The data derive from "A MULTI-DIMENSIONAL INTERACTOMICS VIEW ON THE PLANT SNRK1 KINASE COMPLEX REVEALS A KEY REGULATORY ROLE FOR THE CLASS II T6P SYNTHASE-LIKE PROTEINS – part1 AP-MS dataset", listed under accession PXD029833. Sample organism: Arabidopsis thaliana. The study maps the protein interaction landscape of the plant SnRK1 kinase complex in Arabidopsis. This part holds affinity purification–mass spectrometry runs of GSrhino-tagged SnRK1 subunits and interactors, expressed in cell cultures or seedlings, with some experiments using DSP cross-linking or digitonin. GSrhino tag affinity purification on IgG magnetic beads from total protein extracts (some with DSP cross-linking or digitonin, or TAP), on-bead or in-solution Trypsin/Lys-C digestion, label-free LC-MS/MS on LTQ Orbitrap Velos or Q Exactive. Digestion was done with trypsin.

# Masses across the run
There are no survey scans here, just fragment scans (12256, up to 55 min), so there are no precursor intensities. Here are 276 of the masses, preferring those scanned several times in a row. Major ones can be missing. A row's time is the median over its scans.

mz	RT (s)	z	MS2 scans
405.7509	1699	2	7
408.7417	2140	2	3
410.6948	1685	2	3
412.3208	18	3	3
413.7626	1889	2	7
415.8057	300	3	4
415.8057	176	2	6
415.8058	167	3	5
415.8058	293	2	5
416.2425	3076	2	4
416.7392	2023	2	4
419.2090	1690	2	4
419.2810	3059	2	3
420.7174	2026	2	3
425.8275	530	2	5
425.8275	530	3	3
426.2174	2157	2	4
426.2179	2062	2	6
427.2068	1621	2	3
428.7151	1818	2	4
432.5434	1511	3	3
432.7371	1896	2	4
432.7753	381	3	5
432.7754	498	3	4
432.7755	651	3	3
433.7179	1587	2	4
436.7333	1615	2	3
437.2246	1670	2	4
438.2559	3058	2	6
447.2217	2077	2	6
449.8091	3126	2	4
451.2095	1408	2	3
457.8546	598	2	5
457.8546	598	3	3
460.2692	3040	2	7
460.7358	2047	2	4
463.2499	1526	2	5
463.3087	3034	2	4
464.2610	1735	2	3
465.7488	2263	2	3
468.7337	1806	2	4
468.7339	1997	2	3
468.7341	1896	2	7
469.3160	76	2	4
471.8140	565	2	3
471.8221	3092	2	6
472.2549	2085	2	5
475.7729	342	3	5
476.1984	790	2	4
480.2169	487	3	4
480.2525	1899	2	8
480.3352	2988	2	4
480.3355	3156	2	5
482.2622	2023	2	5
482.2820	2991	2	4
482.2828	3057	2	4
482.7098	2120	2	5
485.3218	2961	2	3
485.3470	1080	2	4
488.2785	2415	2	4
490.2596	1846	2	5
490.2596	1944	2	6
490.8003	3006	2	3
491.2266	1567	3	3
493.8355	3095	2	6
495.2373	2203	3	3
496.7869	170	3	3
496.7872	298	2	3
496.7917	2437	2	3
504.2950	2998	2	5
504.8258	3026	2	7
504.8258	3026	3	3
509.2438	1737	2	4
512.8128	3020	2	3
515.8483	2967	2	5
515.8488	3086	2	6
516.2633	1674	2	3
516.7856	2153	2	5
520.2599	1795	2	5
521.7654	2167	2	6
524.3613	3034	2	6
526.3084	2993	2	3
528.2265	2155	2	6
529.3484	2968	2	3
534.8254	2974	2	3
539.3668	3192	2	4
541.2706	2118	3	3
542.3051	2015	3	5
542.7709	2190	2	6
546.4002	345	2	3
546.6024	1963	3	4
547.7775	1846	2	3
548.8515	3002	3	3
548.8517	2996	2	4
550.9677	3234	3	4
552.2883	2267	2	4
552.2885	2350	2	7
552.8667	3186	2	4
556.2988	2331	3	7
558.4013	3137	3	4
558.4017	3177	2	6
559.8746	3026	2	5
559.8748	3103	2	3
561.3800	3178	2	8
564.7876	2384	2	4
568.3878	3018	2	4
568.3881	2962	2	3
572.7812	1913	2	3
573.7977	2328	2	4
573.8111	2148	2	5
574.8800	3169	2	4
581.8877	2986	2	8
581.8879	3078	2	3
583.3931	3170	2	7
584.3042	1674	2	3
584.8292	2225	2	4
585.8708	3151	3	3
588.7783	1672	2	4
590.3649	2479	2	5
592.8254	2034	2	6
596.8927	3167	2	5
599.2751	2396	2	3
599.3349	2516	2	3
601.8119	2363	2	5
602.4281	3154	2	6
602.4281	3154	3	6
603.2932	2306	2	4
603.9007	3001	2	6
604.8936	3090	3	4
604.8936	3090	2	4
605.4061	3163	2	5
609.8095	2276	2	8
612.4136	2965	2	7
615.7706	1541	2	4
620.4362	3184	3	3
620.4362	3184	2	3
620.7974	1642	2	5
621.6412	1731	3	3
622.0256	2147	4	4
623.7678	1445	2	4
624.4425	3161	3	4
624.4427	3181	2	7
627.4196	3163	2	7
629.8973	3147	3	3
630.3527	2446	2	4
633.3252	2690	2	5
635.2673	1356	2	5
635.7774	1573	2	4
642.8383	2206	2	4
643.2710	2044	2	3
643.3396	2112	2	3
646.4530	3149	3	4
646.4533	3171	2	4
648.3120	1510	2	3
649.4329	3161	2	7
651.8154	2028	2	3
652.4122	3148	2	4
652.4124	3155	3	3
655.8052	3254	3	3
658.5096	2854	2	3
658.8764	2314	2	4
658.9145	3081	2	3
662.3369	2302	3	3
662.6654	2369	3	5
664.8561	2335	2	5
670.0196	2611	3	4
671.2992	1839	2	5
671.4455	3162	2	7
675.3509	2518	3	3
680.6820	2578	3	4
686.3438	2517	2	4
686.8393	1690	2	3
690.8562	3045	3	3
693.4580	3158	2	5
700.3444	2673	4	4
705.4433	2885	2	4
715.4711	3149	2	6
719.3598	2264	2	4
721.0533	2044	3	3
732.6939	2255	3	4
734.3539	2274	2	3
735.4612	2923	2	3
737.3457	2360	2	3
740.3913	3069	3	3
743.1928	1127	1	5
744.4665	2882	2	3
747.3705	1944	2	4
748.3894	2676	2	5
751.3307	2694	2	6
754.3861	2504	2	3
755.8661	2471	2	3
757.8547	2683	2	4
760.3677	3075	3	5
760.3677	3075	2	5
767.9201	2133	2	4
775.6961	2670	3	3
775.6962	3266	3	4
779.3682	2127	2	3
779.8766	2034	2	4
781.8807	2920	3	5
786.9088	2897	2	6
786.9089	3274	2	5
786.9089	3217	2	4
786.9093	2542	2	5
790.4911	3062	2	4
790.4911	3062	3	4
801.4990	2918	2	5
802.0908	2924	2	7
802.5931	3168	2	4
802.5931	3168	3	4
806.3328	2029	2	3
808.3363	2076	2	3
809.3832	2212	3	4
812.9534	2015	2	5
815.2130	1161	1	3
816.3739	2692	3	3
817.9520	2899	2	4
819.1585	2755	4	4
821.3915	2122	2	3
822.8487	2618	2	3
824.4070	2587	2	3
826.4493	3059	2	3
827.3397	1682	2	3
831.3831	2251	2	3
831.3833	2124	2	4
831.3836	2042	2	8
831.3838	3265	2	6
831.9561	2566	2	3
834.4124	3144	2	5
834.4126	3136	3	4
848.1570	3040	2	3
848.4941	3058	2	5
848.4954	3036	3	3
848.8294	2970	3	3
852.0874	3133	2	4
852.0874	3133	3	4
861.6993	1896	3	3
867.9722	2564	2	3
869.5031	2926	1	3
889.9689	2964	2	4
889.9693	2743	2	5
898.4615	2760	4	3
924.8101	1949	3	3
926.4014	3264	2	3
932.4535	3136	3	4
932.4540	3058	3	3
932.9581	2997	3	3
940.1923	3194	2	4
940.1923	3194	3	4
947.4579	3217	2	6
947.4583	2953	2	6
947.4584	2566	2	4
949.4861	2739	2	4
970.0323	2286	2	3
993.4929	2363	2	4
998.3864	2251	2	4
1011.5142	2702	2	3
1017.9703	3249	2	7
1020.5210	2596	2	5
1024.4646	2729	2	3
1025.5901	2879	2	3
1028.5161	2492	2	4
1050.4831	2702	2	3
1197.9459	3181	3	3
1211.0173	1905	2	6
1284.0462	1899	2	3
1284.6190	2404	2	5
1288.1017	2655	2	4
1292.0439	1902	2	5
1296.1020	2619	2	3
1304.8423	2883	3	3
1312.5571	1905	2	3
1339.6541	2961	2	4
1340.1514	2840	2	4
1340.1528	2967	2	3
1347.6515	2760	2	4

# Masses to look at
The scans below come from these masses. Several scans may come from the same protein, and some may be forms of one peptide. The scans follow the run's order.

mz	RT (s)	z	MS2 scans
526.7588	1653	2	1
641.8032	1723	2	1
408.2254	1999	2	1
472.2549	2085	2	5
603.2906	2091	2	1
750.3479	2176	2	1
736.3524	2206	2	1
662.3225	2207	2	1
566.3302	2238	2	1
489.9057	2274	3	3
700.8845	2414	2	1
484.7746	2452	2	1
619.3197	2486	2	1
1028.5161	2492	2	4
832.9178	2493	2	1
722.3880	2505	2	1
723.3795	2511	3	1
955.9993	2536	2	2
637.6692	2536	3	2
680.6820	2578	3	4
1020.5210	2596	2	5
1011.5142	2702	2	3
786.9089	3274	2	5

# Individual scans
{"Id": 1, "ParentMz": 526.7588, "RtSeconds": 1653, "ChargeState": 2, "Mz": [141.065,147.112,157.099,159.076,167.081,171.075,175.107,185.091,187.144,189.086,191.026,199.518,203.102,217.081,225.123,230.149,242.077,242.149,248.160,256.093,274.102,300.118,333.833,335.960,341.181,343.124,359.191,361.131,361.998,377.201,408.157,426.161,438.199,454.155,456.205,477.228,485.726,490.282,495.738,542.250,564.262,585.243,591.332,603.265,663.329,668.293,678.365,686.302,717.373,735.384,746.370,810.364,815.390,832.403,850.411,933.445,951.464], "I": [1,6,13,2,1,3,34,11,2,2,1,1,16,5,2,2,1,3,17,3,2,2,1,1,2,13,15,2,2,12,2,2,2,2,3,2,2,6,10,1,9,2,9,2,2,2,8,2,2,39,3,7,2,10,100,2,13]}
Peaks accounted for: y(1) at 147.112, internal-ST-18 at 171.075, a(2) at 175.107, b(2)-18 at 185.091, internal-ST at 189.086, b(2) at 203.102, internal-TD at 217.081, y(2)-18 at 230.149, y(2) at 248.160, internal-TDG-18 at 256.093, internal-TDG at 274.102, b(3)-18 at 300.118, y(3)-18 at 359.191, internal-TDGS at 361.131, y(3) at 377.201, y(4) at 490.282, y(5) at 591.332, y(6) at 678.365, y(7)-18 at 717.373, y(7) at 735.384, y(8)-18 at 832.403, y(8) at 850.411, y(9)-18 at 933.445, y(9) at 951.464
Peptide call: TTDGSTIETK [almost certain]
Source protein: Alpha,alpha-trehalose-phosphate synthase [UDP-forming] 5 (TPS5, O23617)

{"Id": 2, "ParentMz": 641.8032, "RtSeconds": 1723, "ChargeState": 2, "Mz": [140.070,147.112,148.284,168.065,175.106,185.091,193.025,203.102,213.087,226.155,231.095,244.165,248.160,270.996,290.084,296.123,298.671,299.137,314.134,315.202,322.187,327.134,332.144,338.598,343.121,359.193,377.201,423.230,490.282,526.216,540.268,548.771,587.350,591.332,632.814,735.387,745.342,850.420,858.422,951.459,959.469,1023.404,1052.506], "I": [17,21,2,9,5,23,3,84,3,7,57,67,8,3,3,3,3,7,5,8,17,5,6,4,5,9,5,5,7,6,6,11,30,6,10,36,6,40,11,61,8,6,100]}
Relative to scan 1, this peptide measures about 230.09 Da heavier. Shared peaks include scan 1's y(1), y(2), y(3), y(4), y(5), y(7), y(8) and y(9).
Peaks accounted for: y(1) at 147.112, a(2) at 203.102, b(2)-18 at 213.087, b(2) at 231.095, y(2) at 248.160, b(3)-18 at 314.134, b(3) at 332.144, y(3)-18 at 359.193, y(3) at 377.201, y(4) at 490.282, y(5) at 591.332, y(7) at 735.387, y(8) at 850.420, y(9) at 951.459, y(10) at 1052.506
Peptide call: TETTDGSTIETK [almost certain]
Source protein: Alpha,alpha-trehalose-phosphate synthase [UDP-forming] 5 (TPS5, O23617)

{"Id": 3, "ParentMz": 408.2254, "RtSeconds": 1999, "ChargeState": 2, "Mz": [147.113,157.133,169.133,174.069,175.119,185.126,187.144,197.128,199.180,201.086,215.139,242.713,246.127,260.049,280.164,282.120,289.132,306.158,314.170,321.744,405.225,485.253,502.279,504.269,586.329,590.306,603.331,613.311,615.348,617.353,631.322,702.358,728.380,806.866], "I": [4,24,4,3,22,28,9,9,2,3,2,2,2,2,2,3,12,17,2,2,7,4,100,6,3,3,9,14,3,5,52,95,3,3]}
Peaks accounted for: a(2) at 157.133, internal-PV-28 at 169.133, y(1) at 175.119, b(2) at 185.126, internal-PV at 197.128, internal-AE at 201.086, y(2)-17 at 289.132, y(2) at 306.158, b(3) at 314.170, y(3) at 405.225, y(4)-17 at 485.253, y(4) at 502.279, y(5)-18 at 613.311, y(5) at 631.322, y(6) at 702.358
Peptide call: IAEPVMR [almost certain]
Source protein: Alpha,alpha-trehalose-phosphate synthase [UDP-forming] 5 (TPS5, O23617)

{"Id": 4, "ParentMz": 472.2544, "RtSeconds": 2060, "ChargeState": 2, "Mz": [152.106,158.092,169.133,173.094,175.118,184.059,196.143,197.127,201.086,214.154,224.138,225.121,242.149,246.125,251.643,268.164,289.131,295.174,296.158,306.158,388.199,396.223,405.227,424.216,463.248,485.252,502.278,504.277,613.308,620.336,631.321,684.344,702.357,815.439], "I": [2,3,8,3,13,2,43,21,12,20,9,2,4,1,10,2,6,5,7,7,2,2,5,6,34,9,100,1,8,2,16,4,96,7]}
Relative to scan 3, the neutral mass is about 128.06 Da heavier. Recurring here: that scan's y(1), y(2), y(3), y(4), y(5) and y(6).
Peaks accounted for: y(1)-17 at 158.092, internal-PV-28 at 169.133, y(1) at 175.118, internal-PV at 197.127, internal-AE at 201.086, a(2) at 214.154, b(2)-18 at 224.138, b(2)-17 at 225.121, b(2) at 242.149, y(4)^2 at 251.643, y(2)-17 at 289.131, b(3)-18 at 295.174, b(3)-17 at 296.158, y(2) at 306.158, y(3)-17 at 388.199, y(3) at 405.227, b(4)-18 at 424.216, precursor-18^2 at 463.248, y(4)-17 at 485.252, y(4) at 502.278, y(5)-18 at 613.308, b(6)-18 at 620.336, y(5) at 631.321, y(6)-18 at 684.344, y(6) at 702.357, y(7) at 815.439
Peptide call: QIAEPVMR [almost certain]
Source protein: Alpha,alpha-trehalose-phosphate synthase [UDP-forming] 5 (TPS5, O23617)

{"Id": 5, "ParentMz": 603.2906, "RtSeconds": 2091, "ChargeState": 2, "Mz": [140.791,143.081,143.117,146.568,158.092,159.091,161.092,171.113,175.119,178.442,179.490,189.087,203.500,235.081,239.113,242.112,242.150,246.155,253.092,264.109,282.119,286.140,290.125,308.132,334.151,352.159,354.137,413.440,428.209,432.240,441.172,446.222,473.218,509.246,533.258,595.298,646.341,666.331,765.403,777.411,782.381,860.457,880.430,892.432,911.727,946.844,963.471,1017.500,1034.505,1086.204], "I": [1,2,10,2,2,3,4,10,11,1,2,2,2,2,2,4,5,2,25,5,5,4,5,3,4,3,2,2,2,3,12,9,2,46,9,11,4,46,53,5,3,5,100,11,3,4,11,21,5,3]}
Peaks accounted for: internal-VA-28 at 143.117, y(1)-17 at 158.092, immonium W at 159.091, a(2) at 161.092, internal-VA at 171.113, y(1) at 175.119, b(2) at 189.087, internal-TH at 239.113, y(2) at 246.155, internal-HD at 253.092, internal-DVA at 286.140, b(3)-18 at 308.132, internal-HDV at 352.159, b(4) at 441.172, y(8)^2 at 509.246, y(4) at 595.298, y(5) at 666.331, y(6) at 765.403, y(7) at 880.430
Peptide call: STHDVAYWAR [almost certain]
Source protein: Alpha,alpha-trehalose-phosphate synthase [UDP-forming] 5 (TPS5, O23617)

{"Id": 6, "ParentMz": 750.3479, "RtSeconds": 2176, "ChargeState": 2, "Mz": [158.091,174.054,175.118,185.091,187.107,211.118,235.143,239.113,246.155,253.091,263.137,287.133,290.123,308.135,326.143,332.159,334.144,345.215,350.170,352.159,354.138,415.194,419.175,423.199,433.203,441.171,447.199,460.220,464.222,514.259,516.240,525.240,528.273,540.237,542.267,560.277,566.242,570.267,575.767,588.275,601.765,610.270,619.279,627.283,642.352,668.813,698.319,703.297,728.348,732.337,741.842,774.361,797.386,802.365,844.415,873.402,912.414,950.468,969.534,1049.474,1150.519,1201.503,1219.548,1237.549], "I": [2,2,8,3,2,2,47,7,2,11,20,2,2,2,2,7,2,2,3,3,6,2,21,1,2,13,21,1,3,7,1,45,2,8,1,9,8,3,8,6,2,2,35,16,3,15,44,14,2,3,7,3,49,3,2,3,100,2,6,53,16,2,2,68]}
Peaks accounted for: y(1)-17 at 158.091, y(1) at 175.118, internal-VS at 187.107, internal-TH-28 at 211.118, a(2) at 235.143, internal-TH at 239.113, y(2) at 246.155, internal-HD at 253.091, b(2) at 263.137, internal-STH-18 at 308.135, internal-STH at 326.143, b(3)-18 at 332.159, b(3) at 350.170, internal-HDV at 352.159, internal-THD at 354.138, internal-HDVA at 423.199, b(4)-18 at 433.203, internal-STHD at 441.171, y(3)-17 at 447.199, y(3) at 464.222, y(8)-18^2 at 516.240, y(8)^2 at 525.240, a(5) at 560.277, b(5)-18 at 570.267, y(9)^2 at 575.767, b(5) at 588.275, y(10)^2 at 619.279, y(4) at 627.283, y(11)^2 at 668.813, y(5) at 698.319, b(6) at 703.297, y(6) at 797.386, b(7) at 802.365, b(8) at 873.402, y(7) at 912.414, y(8) at 1049.474, y(9) at 1150.519, y(10)-18 at 1219.548, y(10) at 1237.549
Peptide call: YVSTHDVAYW(diox)AR [highly likely]
Source protein: Alpha,alpha-trehalose-phosphate synthase [UDP-forming] 5 (TPS5, O23617)

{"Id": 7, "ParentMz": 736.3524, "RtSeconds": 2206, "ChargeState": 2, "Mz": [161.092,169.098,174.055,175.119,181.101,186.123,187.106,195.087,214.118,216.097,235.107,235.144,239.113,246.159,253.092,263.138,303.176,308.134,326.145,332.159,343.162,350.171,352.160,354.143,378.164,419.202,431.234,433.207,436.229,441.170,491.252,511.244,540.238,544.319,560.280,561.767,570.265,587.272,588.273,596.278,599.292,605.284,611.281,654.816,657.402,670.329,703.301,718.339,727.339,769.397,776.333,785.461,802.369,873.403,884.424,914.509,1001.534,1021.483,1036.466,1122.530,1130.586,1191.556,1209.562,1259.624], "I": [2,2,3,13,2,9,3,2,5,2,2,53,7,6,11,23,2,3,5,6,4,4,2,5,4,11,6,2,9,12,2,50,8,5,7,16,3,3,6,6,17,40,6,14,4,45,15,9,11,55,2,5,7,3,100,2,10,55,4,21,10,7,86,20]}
Against scan 6, this peptide measures about 27.99 Da lighter. Shared peaks include that scan's b(2), b(3), b(5), b(6), b(7), b(8), y(1) and y(2). Moved by the same mass: scan 6's y(3) to 436.229, y(4) to 599.292, y(5) to 670.329, y(6) to 769.397, y(7) to 884.424.
Peaks accounted for: internal-VS-18 at 169.098, y(1) at 175.119, internal-VS at 187.106, internal-AY at 235.107, a(2) at 235.144, internal-TH at 239.113, y(2) at 246.159, internal-HD at 253.092, b(2) at 263.138, internal-STH-18 at 308.134, internal-STH at 326.145, b(3)-18 at 332.159, b(3) at 350.171, internal-HDV at 352.160, internal-YW(kyn) at 354.143, y(3)-17 at 419.202, b(4)-18 at 433.207, y(3) at 436.229, internal-STHD at 441.170, y(8)^2 at 511.244, a(5) at 560.280, y(9)^2 at 561.767, b(5)-18 at 570.265, b(5) at 588.273, y(10)-18^2 at 596.278, y(4) at 599.292, y(10)^2 at 605.284, y(11)^2 at 654.816, y(5) at 670.329, b(6) at 703.301, precursor-18^2 at 727.339, y(6) at 769.397, b(7) at 802.369, b(8) at 873.403, y(7) at 884.424, y(8) at 1021.483, b(9) at 1036.466, y(9) at 1122.530, y(10)-18 at 1191.556, y(10) at 1209.562
Peptide call: YVSTHDVAYW(kyn)AR [highly likely]
Source protein: Alpha,alpha-trehalose-phosphate synthase [UDP-forming] 5 (TPS5, O23617)

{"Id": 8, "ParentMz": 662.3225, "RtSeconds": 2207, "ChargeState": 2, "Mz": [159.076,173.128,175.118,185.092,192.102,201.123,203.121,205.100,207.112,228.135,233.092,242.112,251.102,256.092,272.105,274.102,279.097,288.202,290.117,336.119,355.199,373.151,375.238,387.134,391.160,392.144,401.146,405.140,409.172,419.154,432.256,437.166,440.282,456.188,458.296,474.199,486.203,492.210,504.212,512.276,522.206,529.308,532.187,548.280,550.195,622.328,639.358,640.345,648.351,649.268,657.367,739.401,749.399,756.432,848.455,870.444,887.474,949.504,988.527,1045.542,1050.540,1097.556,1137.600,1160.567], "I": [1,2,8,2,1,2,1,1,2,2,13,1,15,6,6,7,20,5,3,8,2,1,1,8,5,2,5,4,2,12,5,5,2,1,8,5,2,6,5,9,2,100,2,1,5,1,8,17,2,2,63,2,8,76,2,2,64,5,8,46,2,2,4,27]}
Peaks accounted for: internal-GT at 159.076, internal-SI-28 at 173.128, y(1) at 175.118, internal-SI at 201.123, internal-VQ at 228.135, internal-PGS at 242.112, a(2) at 251.102, internal-DGT-18 at 256.092, internal-GTM-18 at 272.105, internal-DGT at 274.102, b(2) at 279.097, y(2) at 288.202, internal-GTM at 290.117, b(3) at 336.119, internal-PGSI at 355.199, y(3) at 375.238, internal-DGTM at 405.140, a(4) at 409.172, b(4)-18 at 419.154, y(4) at 432.256, b(4) at 437.166, y(5)-17 at 512.276, y(5) at 529.308, b(5)-18 at 550.195, y(6)-18 at 639.358, y(6)-17 at 640.345, b(6)-18 at 649.268, y(6) at 657.367, y(7)-17 at 739.401, y(7) at 756.432, y(8)-17 at 870.444, y(8) at 887.474, y(9) at 988.527, y(10) at 1045.542, y(11) at 1160.567
Peptide call: YDGTMVQPGSIR [almost certain]
Source protein: Alpha,alpha-trehalose-phosphate synthase [UDP-forming] 5 (TPS5, O23617)

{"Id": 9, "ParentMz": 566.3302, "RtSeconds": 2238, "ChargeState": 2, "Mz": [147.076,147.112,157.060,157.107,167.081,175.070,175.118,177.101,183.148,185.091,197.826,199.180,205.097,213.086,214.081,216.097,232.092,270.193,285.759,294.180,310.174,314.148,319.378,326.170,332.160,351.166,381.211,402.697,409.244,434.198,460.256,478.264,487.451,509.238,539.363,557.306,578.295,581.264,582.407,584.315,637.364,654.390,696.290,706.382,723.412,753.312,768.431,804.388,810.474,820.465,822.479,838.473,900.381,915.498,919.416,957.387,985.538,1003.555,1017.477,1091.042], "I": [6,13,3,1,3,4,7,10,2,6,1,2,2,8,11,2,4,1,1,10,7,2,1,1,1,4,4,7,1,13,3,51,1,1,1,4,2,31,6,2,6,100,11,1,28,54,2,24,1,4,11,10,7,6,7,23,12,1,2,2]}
Peaks accounted for: y(1) at 147.112, y(2) at 294.180, internal-PSF-18 at 314.148, internal-LDP at 326.170, internal-PSF at 332.160, y(3) at 381.211, y(4)-18 at 460.256, y(4) at 478.264, b(5) at 539.363, b(6)-17 at 637.364, b(6) at 654.390, a(8) at 810.474, b(8)-18 at 820.465, b(8) at 838.473, b(9) at 985.538
Peptide call: RVVALDPSFK [almost certain]
Source protein: Alpha,alpha-trehalose-phosphate synthase [UDP-forming] 5 (TPS5, O23617)

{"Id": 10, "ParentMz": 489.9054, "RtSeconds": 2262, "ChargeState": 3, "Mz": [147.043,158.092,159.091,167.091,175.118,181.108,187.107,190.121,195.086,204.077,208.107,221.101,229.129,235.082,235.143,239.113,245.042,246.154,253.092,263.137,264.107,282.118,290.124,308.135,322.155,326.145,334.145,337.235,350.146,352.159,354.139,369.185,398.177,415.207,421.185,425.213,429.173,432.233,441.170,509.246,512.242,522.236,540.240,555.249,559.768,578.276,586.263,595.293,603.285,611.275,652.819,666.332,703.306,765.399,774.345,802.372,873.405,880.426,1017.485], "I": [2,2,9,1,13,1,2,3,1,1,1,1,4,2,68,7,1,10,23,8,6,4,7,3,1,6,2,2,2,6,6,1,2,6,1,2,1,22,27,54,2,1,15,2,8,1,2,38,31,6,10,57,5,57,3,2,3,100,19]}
Against scan 7, the neutral mass is about 4.00 Da lighter. Recurring here: scan 7's b(2), b(6), b(7), b(8), y(1) and y(2). Shifted by that mass: scan 7's y(3) to 432.233, y(4) to 595.293, y(5) to 666.332, y(6) to 765.399, y(7) to 880.426.
Peaks accounted for: y(1)-17 at 158.092, immonium W at 159.091, y(1) at 175.118, internal-VS at 187.107, y(3)-17^2 at 208.107, internal-TH-18 at 221.101, y(2)-17 at 229.129, a(2) at 235.143, internal-TH at 239.113, y(2) at 246.154, internal-HD at 253.092, b(2) at 263.137, internal-STH-18 at 308.135, internal-YW-28 at 322.155, internal-STH at 326.145, internal-YW at 350.146, internal-HDV at 352.159, internal-THD at 354.139, y(3)-17 at 415.207, internal-AYW at 421.185, internal-VSTH at 425.213, y(3) at 432.233, internal-STHD at 441.170, y(8)^2 at 509.246, y(9)^2 at 559.768, y(4) at 595.293, y(10)^2 at 603.285, y(11)^2 at 652.819, y(5) at 666.332, b(6) at 703.306, y(6) at 765.399, b(7) at 802.372, b(8) at 873.405, y(7) at 880.426, y(8) at 1017.485
Peptide call: YVSTHDVAYWAR [almost certain]
Source protein: Alpha,alpha-trehalose-phosphate synthase [UDP-forming] 5 (TPS5, O23617)

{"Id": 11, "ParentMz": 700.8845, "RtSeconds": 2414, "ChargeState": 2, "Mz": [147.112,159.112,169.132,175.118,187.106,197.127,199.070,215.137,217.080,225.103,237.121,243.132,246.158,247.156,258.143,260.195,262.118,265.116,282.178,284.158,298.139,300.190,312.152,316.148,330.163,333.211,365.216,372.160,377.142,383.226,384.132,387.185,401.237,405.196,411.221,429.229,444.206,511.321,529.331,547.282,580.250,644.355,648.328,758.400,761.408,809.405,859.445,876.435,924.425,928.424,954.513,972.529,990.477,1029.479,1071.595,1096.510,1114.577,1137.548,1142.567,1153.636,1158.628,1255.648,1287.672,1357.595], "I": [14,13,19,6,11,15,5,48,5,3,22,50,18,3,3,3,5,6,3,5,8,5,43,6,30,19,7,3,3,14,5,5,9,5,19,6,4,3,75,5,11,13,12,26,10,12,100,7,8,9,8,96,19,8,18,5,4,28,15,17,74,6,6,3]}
Peaks accounted for: y(1) at 147.112, internal-SV-28 at 159.112, internal-PV-28 at 169.132, internal-SV at 187.106, internal-PV at 197.127, internal-ES-18 at 199.070, a(2) at 215.137, internal-ES at 217.080, b(2) at 243.132, internal-SVL-18 at 282.178, internal-PVS at 284.158, internal-ESV-18 at 298.139, internal-SVL at 300.190, b(3)-18 at 312.152, internal-ESV at 316.148, b(3) at 330.163, y(3) at 333.211, internal-PVSV at 383.226, a(4) at 401.237, b(4)-18 at 411.221, b(4) at 429.229, internal-LTND at 444.206, y(5)-18 at 511.321, y(5) at 529.331, y(6) at 644.355, y(7) at 758.400, y(8) at 859.445, y(9)-18 at 954.513, y(9) at 972.529, y(10) at 1071.595, y(11) at 1158.628, y(12) at 1287.672
Peptide call: LESVLTNDPVSVK [almost certain]
Source protein: Alpha,alpha-trehalose-phosphate synthase [UDP-forming] 5 (TPS5, O23617)

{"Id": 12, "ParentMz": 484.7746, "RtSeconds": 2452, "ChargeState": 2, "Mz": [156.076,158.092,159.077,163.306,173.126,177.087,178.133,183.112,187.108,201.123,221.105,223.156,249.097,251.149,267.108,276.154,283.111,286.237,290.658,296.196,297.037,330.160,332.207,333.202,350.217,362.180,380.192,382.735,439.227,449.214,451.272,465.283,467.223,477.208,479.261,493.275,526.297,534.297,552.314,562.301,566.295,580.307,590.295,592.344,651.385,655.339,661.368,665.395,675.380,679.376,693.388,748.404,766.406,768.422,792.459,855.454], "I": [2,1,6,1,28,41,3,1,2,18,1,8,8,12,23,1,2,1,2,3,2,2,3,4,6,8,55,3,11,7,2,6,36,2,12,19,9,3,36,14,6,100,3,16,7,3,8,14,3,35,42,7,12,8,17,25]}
Peaks accounted for: y(2)-18 at 159.077, a(2) at 173.126, y(2) at 177.087, b(2)-18 at 183.112, internal-VS at 187.108, b(2) at 201.123, internal-HI-28 at 223.156, internal-EH-18 at 249.097, internal-HI at 251.149, internal-EH at 267.108, y(3) at 276.154, b(5)^2 at 290.658, b(3)-18 at 296.196, internal-HIV at 350.217, internal-IEH-18 at 362.180, internal-IEH at 380.192, internal-SIEH at 467.223, internal-EHIV at 479.261, internal-IEHI at 493.275, y(5) at 526.297, a(5) at 552.314, b(5)-18 at 562.301, b(5) at 580.307, y(6) at 655.339, a(6) at 665.395, b(6)-18 at 675.380, b(6) at 693.388, y(7) at 768.422, b(7) at 792.459, y(8) at 855.454
Peptide call: LSIEHIVSA [almost certain]
Source protein: Alpha,alpha-trehalose-phosphate synthase [UDP-forming] 5 (TPS5, O23617)

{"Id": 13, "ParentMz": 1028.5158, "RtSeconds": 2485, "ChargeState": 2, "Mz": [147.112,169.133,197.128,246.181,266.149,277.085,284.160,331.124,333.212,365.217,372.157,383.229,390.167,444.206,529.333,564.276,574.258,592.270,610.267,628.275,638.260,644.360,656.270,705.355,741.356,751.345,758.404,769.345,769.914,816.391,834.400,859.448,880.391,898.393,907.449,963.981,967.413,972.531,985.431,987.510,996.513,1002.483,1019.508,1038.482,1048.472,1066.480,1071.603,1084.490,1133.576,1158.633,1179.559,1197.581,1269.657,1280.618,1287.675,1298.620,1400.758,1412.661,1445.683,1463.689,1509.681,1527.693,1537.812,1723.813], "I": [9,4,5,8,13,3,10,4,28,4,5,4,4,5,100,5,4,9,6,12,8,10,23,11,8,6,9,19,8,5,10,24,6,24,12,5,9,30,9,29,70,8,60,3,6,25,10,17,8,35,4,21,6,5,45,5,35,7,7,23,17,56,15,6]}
Against scan 11, the neutral mass is about 655.26 Da heavier. Recurring here: scan 11's y(5), y(6), y(7), y(8), y(9), y(10), y(11) and y(12). Moved by the same mass: scan 11's b(2) to 898.393 (b(7) here), b(3) to 985.431 (b(8) here), b(4) to 1084.490 (b(9) here).
Peaks accounted for: y(1) at 147.112, internal-PV-28 at 169.133, internal-PV at 197.128, y(2) at 246.181, internal-PVS-18 at 266.149, internal-M(ox)E at 277.085, internal-PVS at 284.160, internal-TND at 331.124, y(3) at 333.212, b(3)-18 at 372.157, internal-PVSV at 383.229, b(3) at 390.167, internal-LTND at 444.206, y(5) at 529.333, b(5)-64 at 592.270, a(5) at 628.275, b(5)-18 at 638.260, y(6) at 644.360, b(5) at 656.270, b(6)-64 at 705.355, a(6) at 741.356, b(6)-18 at 751.345, y(7) at 758.404, b(6) at 769.345, b(7)-64 at 834.400, y(8) at 859.448, b(7)-18 at 880.391, b(7) at 898.393, y(16)^2 at 907.449, y(17)^2 at 963.981, b(8)-18 at 967.413, y(9) at 972.531, b(8) at 985.431, precursor-64^2 at 996.513, precursor-18^2 at 1019.508, b(9)-18 at 1066.480, y(10) at 1071.603, b(9) at 1084.490, b(10)-64 at 1133.576, y(11) at 1158.633, b(10)-18 at 1179.559, b(10) at 1197.581, y(12)-18 at 1269.657, b(11)-18 at 1280.618, y(12) at 1287.675, b(11) at 1298.620, y(13) at 1400.758, b(12) at 1412.661, b(13)-64 at 1463.689, b(13)-18 at 1509.681, b(13) at 1527.693, y(14) at 1537.812, b(15) at 1723.813
Peptide call: ELM(ox)EHLESVLTNDPVSVK [almost certain]
Source protein: Alpha,alpha-trehalose-phosphate synthase [UDP-forming] 5 (TPS5, O23617)

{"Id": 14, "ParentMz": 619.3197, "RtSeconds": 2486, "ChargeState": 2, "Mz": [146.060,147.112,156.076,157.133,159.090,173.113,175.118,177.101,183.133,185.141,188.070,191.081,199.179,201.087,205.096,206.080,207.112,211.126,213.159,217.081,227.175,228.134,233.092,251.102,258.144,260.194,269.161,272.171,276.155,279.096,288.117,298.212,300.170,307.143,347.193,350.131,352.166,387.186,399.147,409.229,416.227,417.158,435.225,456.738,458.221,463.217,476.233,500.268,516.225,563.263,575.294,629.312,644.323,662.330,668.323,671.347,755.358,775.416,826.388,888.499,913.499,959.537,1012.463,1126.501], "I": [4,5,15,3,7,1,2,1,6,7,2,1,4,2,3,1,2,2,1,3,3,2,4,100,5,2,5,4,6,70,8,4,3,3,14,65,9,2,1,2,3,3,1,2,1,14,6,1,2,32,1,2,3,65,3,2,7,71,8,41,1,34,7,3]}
Peaks accounted for: y(1) at 147.112, internal-LI-28 at 199.179, internal-EA at 201.087, internal-IV at 213.159, internal-SE at 217.081, internal-LI at 227.175, a(2) at 251.102, y(2)-18 at 258.144, y(2) at 276.155, b(2) at 279.096, internal-SEA at 288.117, internal-ALI at 298.212, y(3) at 347.193, b(3) at 350.131, internal-VSEA at 387.186, internal-SEAE at 417.158, a(4) at 435.225, y(4)-18 at 458.221, b(4) at 463.217, y(4) at 476.233, y(5) at 563.263, y(6)-18 at 644.323, y(6) at 662.330, y(7) at 775.416, y(8) at 888.499, y(9) at 959.537
Peptide call: DYALIVSEAEK [almost certain]
Source protein: Alpha,alpha-trehalose-phosphate synthase [UDP-forming] 5 (TPS5, O23617)

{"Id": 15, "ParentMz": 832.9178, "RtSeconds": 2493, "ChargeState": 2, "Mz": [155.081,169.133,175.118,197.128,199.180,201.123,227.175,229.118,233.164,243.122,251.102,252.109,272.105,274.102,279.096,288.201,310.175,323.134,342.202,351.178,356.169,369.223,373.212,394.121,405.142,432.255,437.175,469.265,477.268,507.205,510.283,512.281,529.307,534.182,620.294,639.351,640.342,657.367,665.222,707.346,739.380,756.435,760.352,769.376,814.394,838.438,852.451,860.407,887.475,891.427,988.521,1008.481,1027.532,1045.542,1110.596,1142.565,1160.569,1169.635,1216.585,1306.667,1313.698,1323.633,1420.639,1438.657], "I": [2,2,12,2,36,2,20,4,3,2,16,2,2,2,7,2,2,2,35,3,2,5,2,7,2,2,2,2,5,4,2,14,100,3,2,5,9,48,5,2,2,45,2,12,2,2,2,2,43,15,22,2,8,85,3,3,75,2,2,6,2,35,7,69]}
Against scan 8, this peptide measures about 341.19 Da heavier. The peaks in common include that scan's y(4), y(5), y(6), y(7), y(8), y(9), y(10) and y(11). Moved by the same mass: that scan's b(2) to 620.294 (b(5) here).
Peaks accounted for: internal-PG at 155.081, y(1) at 175.118, a(2) at 199.180, internal-SI at 201.123, b(2) at 227.175, internal-LD at 229.118, internal-DY-28 at 251.102, internal-DGT at 274.102, internal-DY at 279.096, y(2) at 288.201, b(3) at 342.202, internal-DYD at 394.121, internal-DGTM at 405.142, y(4) at 432.255, internal-LDYD at 507.205, y(5)-17 at 512.281, y(5) at 529.307, b(5) at 620.294, y(6)-18 at 639.351, y(6)-17 at 640.342, y(6) at 657.367, y(7) at 756.435, b(7)-18 at 760.352, y(8) at 887.475, y(9) at 988.521, y(10)-18 at 1027.532, y(10) at 1045.542, y(11)-18 at 1142.565, y(11) at 1160.569, y(12) at 1323.633, y(13)-18 at 1420.639, y(13) at 1438.657
Peptide call: LLDYDGTMVQPGSIR [almost certain]
Source protein: Alpha,alpha-trehalose-phosphate synthase [UDP-forming] 5 (TPS5, O23617)

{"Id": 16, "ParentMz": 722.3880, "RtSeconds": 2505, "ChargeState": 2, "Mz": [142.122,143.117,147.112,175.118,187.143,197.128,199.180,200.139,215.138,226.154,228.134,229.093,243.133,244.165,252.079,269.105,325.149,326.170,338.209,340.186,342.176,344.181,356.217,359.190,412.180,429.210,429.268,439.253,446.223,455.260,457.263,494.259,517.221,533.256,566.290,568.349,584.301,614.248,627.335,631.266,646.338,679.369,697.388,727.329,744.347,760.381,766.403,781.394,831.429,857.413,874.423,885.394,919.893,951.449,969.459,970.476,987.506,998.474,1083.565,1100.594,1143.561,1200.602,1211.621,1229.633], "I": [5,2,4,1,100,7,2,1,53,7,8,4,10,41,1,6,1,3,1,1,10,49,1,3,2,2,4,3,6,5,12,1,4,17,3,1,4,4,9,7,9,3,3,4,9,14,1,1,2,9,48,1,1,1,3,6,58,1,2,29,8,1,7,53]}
Peaks accounted for: y(1) at 147.112, a(2) at 187.143, b(2)-18 at 197.128, internal-LN-28 at 200.139, b(2) at 215.138, y(2)-18 at 226.154, internal-LN at 228.134, internal-NN at 229.093, internal-IE at 243.133, y(2) at 244.165, b(3)-18 at 326.170, internal-LNN at 342.176, b(3) at 344.181, internal-IEI at 356.217, y(3) at 359.190, internal-NNLS at 429.210, a(4) at 429.268, b(4)-18 at 439.253, y(4) at 446.223, internal-ILNN at 455.260, b(4) at 457.263, y(9)^2 at 494.259, y(5) at 533.256, y(6) at 646.338, y(7) at 760.381, y(8) at 874.423, y(9)-17 at 970.476, y(9) at 987.506, y(10)-17 at 1083.565, y(10) at 1100.594, b(11) at 1200.602, y(11)-18 at 1211.621, y(11) at 1229.633
Peptide call: TIEILNNLSSDPK [almost certain]
Source protein: Alpha,alpha-trehalose-phosphate synthase [UDP-forming] 5 (TPS5, O23617)

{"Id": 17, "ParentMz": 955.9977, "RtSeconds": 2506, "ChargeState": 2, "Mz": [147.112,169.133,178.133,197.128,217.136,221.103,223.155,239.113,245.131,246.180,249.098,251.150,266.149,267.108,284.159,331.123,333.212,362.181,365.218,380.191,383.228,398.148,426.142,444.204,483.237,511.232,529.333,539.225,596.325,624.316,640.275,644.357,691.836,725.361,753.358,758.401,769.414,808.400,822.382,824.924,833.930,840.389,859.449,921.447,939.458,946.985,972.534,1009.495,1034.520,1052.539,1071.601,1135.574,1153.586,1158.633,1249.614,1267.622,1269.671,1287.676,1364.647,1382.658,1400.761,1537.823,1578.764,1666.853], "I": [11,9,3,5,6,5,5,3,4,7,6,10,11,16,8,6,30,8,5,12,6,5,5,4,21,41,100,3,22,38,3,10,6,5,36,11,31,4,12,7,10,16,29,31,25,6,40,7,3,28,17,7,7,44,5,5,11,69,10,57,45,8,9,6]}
Compared with scan 11, the neutral mass is about 510.23 Da heavier. Recurring here: scan 11's y(5), y(6), y(7), y(8), y(9), y(10), y(11) and y(12). Moved by the same mass: scan 11's b(2) to 753.358 (b(6) here), b(3) to 840.389 (b(7) here), b(4) to 939.458 (b(8) here).
Peaks accounted for: y(1) at 147.112, internal-PV-28 at 169.133, internal-PV at 197.128, a(2) at 217.136, internal-HL-28 at 223.155, internal-EH-28 at 239.113, b(2) at 245.131, y(2) at 246.180, internal-EH-18 at 249.098, internal-HL at 251.150, internal-PVS-18 at 266.149, internal-EH at 267.108, internal-PVS at 284.159, internal-TND at 331.123, y(3) at 333.212, internal-EHL-18 at 362.181, internal-EHL at 380.191, internal-PVSV at 383.228, internal-MEH at 398.148, internal-LTND at 444.204, a(4) at 483.237, b(4) at 511.232, y(5) at 529.333, a(5) at 596.325, b(5) at 624.316, y(6) at 644.357, b(12)^2 at 691.836, a(6) at 725.361, b(6) at 753.358, y(7) at 758.401, y(14)^2 at 769.414, b(7)-18 at 822.382, y(15)-18^2 at 824.924, y(15)^2 at 833.930, b(7) at 840.389, y(8) at 859.449, b(8)-18 at 921.447, b(8) at 939.458, precursor-18^2 at 946.985, y(9) at 972.534, b(9) at 1052.539, y(10) at 1071.601, b(10)-18 at 1135.574, b(10) at 1153.586, y(11) at 1158.633, b(11)-18 at 1249.614, b(11) at 1267.622, y(12)-18 at 1269.671, y(12) at 1287.676, b(12)-18 at 1364.647, b(12) at 1382.658, y(13) at 1400.761, y(14) at 1537.823, y(15) at 1666.853
Peptide call: LMEHLESVLTNDPVSVK [almost certain]
Source protein: Alpha,alpha-trehalose-phosphate synthase [UDP-forming] 5 (TPS5, O23617)

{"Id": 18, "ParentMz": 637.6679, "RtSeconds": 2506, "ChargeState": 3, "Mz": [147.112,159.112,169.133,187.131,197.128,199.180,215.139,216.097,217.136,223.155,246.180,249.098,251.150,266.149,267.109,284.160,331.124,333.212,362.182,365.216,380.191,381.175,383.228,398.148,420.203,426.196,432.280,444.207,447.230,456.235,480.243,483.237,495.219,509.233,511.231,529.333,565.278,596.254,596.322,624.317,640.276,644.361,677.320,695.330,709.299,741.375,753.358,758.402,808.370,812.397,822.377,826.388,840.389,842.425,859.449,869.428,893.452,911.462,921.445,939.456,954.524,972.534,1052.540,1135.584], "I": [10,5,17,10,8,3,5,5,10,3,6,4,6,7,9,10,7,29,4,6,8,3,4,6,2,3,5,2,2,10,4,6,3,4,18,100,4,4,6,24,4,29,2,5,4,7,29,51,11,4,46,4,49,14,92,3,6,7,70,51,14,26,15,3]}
The same neutral mass as scan 17, at another charge and at about the same time. The peaks in common include scan 17's y(1), y(2), y(3), y(5), y(6), y(7), y(8) and y(9).
Peaks accounted for: y(1) at 147.112, internal-PV-28 at 169.133, internal-PV at 197.128, internal-LT at 215.139, internal-TN at 216.097, a(2) at 217.136, internal-HL-28 at 223.155, y(2) at 246.180, internal-EH-18 at 249.098, internal-HL at 251.150, internal-PVS-18 at 266.149, internal-EH at 267.109, internal-PVS at 284.160, internal-TND at 331.124, y(3) at 333.212, internal-EHL-18 at 362.182, internal-EHL at 380.191, internal-PVSV at 383.228, internal-MEH at 398.148, internal-NDPV at 426.196, y(4) at 432.280, internal-LTND at 444.207, a(4) at 483.237, internal-EHLE at 509.233, b(4) at 511.231, y(5) at 529.333, a(5) at 596.322, b(5) at 624.317, y(6) at 644.361, y(7)-17 at 741.375, b(6) at 753.358, y(7) at 758.402, a(7) at 812.397, b(7)-18 at 822.377, b(7) at 840.389, y(8)-17 at 842.425, y(8) at 859.449, a(8) at 911.462, b(8)-18 at 921.445, b(8) at 939.456, y(9)-18 at 954.524, y(9) at 972.534, b(9) at 1052.540, b(10)-18 at 1135.584
Peptide call: LMEHLESVLTNDPVSVK [almost certain]
Source protein: Alpha,alpha-trehalose-phosphate synthase [UDP-forming] 5 (TPS5, O23617)

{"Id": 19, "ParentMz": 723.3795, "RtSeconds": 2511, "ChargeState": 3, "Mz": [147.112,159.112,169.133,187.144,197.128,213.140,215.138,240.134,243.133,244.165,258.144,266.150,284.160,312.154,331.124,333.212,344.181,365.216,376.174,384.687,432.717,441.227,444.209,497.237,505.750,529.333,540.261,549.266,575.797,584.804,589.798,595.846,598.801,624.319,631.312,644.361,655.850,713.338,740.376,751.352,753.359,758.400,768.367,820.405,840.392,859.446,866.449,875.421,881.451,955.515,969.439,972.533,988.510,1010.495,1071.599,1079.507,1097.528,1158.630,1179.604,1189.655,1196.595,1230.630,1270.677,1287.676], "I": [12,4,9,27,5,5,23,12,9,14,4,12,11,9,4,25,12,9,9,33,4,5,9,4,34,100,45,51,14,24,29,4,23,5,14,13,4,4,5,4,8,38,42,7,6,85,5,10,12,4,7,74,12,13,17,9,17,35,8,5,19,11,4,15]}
Against scan 18, the neutral mass is about 257.13 Da heavier. The peaks in common include that scan's y(1), y(3), y(5), y(6), y(7), y(8) and y(9). Shifted by that mass: scan 18's b(4) to 768.367 (b(6) here), b(5) to 881.451 (b(7) here), b(6) to 1010.495 (b(8) here), b(7) to 1097.528 (b(9) here), b(8) to 1196.595 (b(10) here).
Peaks accounted for: y(1) at 147.112, internal-PV-28 at 169.133, internal-LT-28 at 187.144, internal-PV at 197.128, internal-LT at 215.138, b(2)-18 at 240.134, internal-EL at 243.133, b(2) at 258.144, internal-PVS-18 at 266.150, internal-PVS at 284.160, internal-DPV at 312.154, internal-TND at 331.124, y(3) at 333.212, b(6)-17^2 at 376.174, b(6)^2 at 384.687, b(7)-17^2 at 432.717, b(7)^2 at 441.227, internal-LTND at 444.209, b(8)-17^2 at 497.237, b(8)^2 at 505.750, y(5) at 529.333, b(9)-18^2 at 540.261, b(9)^2 at 549.266, b(10)-18^2 at 589.798, b(10)^2 at 598.801, b(5) at 631.312, y(6) at 644.361, a(6) at 740.376, y(7) at 758.400, b(6) at 768.367, b(14)^2 at 820.405, y(8) at 859.446, b(7) at 881.451, y(9)-17 at 955.515, y(9) at 972.533, b(8) at 1010.495, y(10) at 1071.599, b(9)-18 at 1079.507, b(9) at 1097.528, y(11) at 1158.630, b(10) at 1196.595, y(12) at 1287.676
Peptide call: KELMEHLESVLTNDPVSVK [almost certain]
Source protein: Alpha,alpha-trehalose-phosphate synthase [UDP-forming] 5 (TPS5, O23617)

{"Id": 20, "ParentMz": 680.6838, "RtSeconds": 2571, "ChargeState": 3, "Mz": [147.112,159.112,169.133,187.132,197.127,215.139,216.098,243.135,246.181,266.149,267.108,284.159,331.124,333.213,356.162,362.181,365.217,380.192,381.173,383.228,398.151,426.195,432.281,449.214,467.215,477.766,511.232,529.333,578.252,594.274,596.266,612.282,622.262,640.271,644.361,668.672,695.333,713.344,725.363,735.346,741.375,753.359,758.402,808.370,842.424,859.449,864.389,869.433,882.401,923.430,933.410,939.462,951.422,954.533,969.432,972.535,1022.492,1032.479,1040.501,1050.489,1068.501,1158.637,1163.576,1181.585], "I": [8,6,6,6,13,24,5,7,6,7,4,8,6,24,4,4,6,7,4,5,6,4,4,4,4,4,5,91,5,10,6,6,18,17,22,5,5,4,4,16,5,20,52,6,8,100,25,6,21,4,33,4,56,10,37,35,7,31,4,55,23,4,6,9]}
Compared with scan 13, this peptide measures about 15.99 Da lighter. Recurring here: that scan's y(2), y(3), y(5), y(6), y(7), y(8), y(9) and y(11). Moved by the same mass: scan 13's b(5) to 640.271, b(6) to 753.359, b(7) to 882.401, b(8) to 969.432, b(9) to 1068.501.
Peaks accounted for: y(1) at 147.112, internal-PV-28 at 169.133, internal-PV at 197.127, a(2) at 215.139, internal-TN at 216.098, b(2) at 243.135, y(2) at 246.181, internal-PVS-18 at 266.149, internal-EH at 267.108, internal-PVS at 284.159, internal-TND at 331.124, y(3) at 333.213, b(3)-18 at 356.162, internal-EHL-18 at 362.181, internal-EHL at 380.192, internal-PVSV at 383.228, internal-MEH at 398.151, internal-NDPV at 426.195, y(4) at 432.281, y(9)-18^2 at 477.766, internal-LMEH at 511.232, y(5) at 529.333, a(5) at 612.282, b(5)-18 at 622.262, b(5) at 640.271, y(6) at 644.361, a(6) at 725.363, b(6)-18 at 735.346, y(7)-17 at 741.375, b(6) at 753.359, y(7) at 758.402, y(8)-17 at 842.424, y(8) at 859.449, b(7)-18 at 864.389, b(7) at 882.401, b(8)-18 at 951.422, b(8) at 969.432, y(9) at 972.535, a(9) at 1040.501, b(9)-18 at 1050.489, b(9) at 1068.501, y(11) at 1158.637, b(10)-18 at 1163.576, b(10) at 1181.585
Peptide call: ELMEHLESVLTNDPVSVK [almost certain]
Source protein: Alpha,alpha-trehalose-phosphate synthase [UDP-forming] 5 (TPS5, O23617)

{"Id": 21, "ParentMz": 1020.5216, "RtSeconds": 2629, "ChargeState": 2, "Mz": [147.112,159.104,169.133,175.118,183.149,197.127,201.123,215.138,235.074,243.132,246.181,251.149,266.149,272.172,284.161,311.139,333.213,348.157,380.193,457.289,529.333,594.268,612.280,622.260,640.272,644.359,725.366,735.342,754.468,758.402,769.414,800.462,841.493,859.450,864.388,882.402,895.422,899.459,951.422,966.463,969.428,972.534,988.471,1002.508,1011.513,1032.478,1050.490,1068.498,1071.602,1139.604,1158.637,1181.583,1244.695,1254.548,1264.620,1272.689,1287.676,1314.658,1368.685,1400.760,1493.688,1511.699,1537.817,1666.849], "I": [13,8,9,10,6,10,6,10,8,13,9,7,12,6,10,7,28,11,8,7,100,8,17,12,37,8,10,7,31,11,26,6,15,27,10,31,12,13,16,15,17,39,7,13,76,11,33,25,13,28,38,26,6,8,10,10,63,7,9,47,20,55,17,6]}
The same neutral mass as scan 20, in a different charge state. The peaks in common include scan 20's y(2), y(3), y(5), y(6), y(7), y(8), y(9) and y(11).
Peaks accounted for: y(1) at 147.112, internal-PV-28 at 169.133, internal-PV at 197.127, a(2) at 215.138, b(2) at 243.132, y(2) at 246.181, internal-HL at 251.149, internal-PVS-18 at 266.149, internal-PVS at 284.161, y(3) at 333.213, internal-EHL at 380.193, y(5) at 529.333, a(5) at 612.280, b(5)-18 at 622.260, b(5) at 640.272, y(6) at 644.359, b(6)-18 at 735.342, y(7) at 758.402, y(14)^2 at 769.414, y(8) at 859.450, b(7)-18 at 864.388, b(7) at 882.402, y(16)^2 at 899.459, b(8)-18 at 951.422, b(8) at 969.428, y(9) at 972.534, precursor-18^2 at 1011.513, b(9)-18 at 1050.490, b(9) at 1068.498, y(10) at 1071.602, y(11) at 1158.637, b(10) at 1181.583, b(11)-18 at 1264.620, y(12) at 1287.676, y(13) at 1400.760, b(13)-18 at 1493.688, b(13) at 1511.699, y(14) at 1537.817, y(15) at 1666.849
Peptide call: ELMEHLESVLTNDPVSVK [almost certain]
Source protein: Alpha,alpha-trehalose-phosphate synthase [UDP-forming] 5 (TPS5, O23617)

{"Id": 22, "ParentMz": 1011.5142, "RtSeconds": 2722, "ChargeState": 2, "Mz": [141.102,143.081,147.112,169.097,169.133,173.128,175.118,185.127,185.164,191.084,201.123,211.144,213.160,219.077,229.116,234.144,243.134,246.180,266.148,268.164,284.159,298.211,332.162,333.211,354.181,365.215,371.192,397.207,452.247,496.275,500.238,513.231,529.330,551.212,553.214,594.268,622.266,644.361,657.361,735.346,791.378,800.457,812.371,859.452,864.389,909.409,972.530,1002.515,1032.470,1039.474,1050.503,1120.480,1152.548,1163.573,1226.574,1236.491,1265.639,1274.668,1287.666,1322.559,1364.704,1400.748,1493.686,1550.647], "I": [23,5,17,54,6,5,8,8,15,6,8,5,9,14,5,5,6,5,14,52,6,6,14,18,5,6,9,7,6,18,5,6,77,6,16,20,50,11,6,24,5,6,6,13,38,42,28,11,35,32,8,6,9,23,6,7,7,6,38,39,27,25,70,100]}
Compared with scan 21, this peptide measures about 18.01 Da lighter. Shared peaks include that scan's y(2), y(3), y(5), y(6), y(8), y(9), y(12) and y(13). Shifted by that mass: that scan's b(5) to 622.266, b(7) to 864.389, b(9) to 1050.503, b(10) to 1163.573, b(13) to 1493.686.
Peaks accounted for: y(1) at 147.112, internal-VL-28 at 185.164, internal-VL at 213.160, b(2) at 243.134, y(2) at 246.180, internal-PVS-18 at 266.148, internal-PVS at 284.159, y(3) at 333.211, y(5) at 529.330, a(5) at 594.268, b(5) at 622.266, y(6) at 644.361, b(6) at 735.346, y(8) at 859.452, b(7) at 864.389, y(9) at 972.530, precursor-18^2 at 1002.515, b(9)-18 at 1032.470, b(9) at 1050.503, b(10) at 1163.573, y(12) at 1287.666, y(13) at 1400.748, b(13) at 1493.686
Peptide call: ELME(-h2o)HLESVLTNDPVSVK [more likely than not]; alternatively E(-h2o)LMEHLESVLTNDPVSVK [less likely]
Localization is not certain.
Source protein: Alpha,alpha-trehalose-phosphate synthase [UDP-forming] 5 (TPS5, O23617)

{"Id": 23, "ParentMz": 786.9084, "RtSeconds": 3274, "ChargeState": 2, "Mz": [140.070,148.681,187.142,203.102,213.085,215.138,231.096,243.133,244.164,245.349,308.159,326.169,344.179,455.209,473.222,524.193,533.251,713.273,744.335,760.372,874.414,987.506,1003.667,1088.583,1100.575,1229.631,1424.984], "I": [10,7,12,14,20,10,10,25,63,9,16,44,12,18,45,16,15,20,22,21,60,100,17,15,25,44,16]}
Relative to scan 16, the neutral mass is about 129.04 Da heavier. The peaks in common include that scan's y(2), y(5), y(7), y(8), y(9), y(10) and y(11). Moved by the same mass: that scan's b(2) to 344.179 (b(3) here), b(3) to 473.222 (b(4) here).
Peaks accounted for: internal-TI-28 at 187.142, a(2) at 203.102, b(2)-18 at 213.085, internal-TI at 215.138, b(2) at 231.096, internal-IE at 243.133, y(2) at 244.164, b(3)-18 at 326.169, b(3) at 344.179, b(4)-18 at 455.209, b(4) at 473.222, y(5) at 533.251, y(7) at 760.372, y(8) at 874.414, y(9) at 987.506, y(10) at 1100.575, y(11) at 1229.631
Peptide call: ETIEILNNLSSDPK [almost certain]
Source protein: Alpha,alpha-trehalose-phosphate synthase [UDP-forming] 5 (TPS5, O23617)

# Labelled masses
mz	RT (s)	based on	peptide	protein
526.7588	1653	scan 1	TTDGSTIETK	TPS5
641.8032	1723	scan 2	TETTDGSTIETK	TPS5
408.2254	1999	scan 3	IAEPVMR	TPS5
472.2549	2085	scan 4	QIAEPVMR	TPS5
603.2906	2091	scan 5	STHDVAYWAR	TPS5
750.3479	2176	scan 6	YVSTHDVAYW(diox)AR	TPS5
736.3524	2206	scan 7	YVSTHDVAYW(kyn)AR	TPS5
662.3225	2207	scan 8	YDGTMVQPGSIR	TPS5
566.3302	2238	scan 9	RVVALDPSFK	TPS5
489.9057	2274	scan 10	YVSTHDVAYWAR	TPS5
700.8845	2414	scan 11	LESVLTNDPVSVK	TPS5
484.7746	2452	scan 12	LSIEHIVSA	TPS5
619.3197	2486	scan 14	DYALIVSEAEK	TPS5
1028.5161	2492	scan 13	ELM(ox)EHLESVLTNDPVSVK	TPS5
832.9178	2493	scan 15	LLDYDGTMVQPGSIR	TPS5
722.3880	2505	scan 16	TIEILNNLSSDPK	TPS5
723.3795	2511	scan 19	KELMEHLESVLTNDPVSVK	TPS5
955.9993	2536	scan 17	LMEHLESVLTNDPVSVK	TPS5
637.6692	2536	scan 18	LMEHLESVLTNDPVSVK	TPS5
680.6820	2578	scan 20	ELMEHLESVLTNDPVSVK	TPS5
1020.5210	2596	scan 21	ELMEHLESVLTNDPVSVK	TPS5
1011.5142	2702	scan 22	ELME(-h2o)HLESVLTNDPVSVK (site uncertain)	TPS5
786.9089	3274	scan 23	ETIEILNNLSSDPK	TPS5

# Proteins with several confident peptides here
- Scans 1, 2, 3, 4, 5, 6, 7, 8, 9, 10, 11, 12, 13, 14, 15, 16, 17, 18, 19, 20, 21, 22 and 23: 17 peptides of Alpha,alpha-trehalose-phosphate synthase [UDP-forming] 5 (TPS5, O23617). These scans cover residues 507-517, 527-538, 566-575, 577-585, 595-609, 615-628, 683-690, 693-704 and 725-743 of its 862 residues.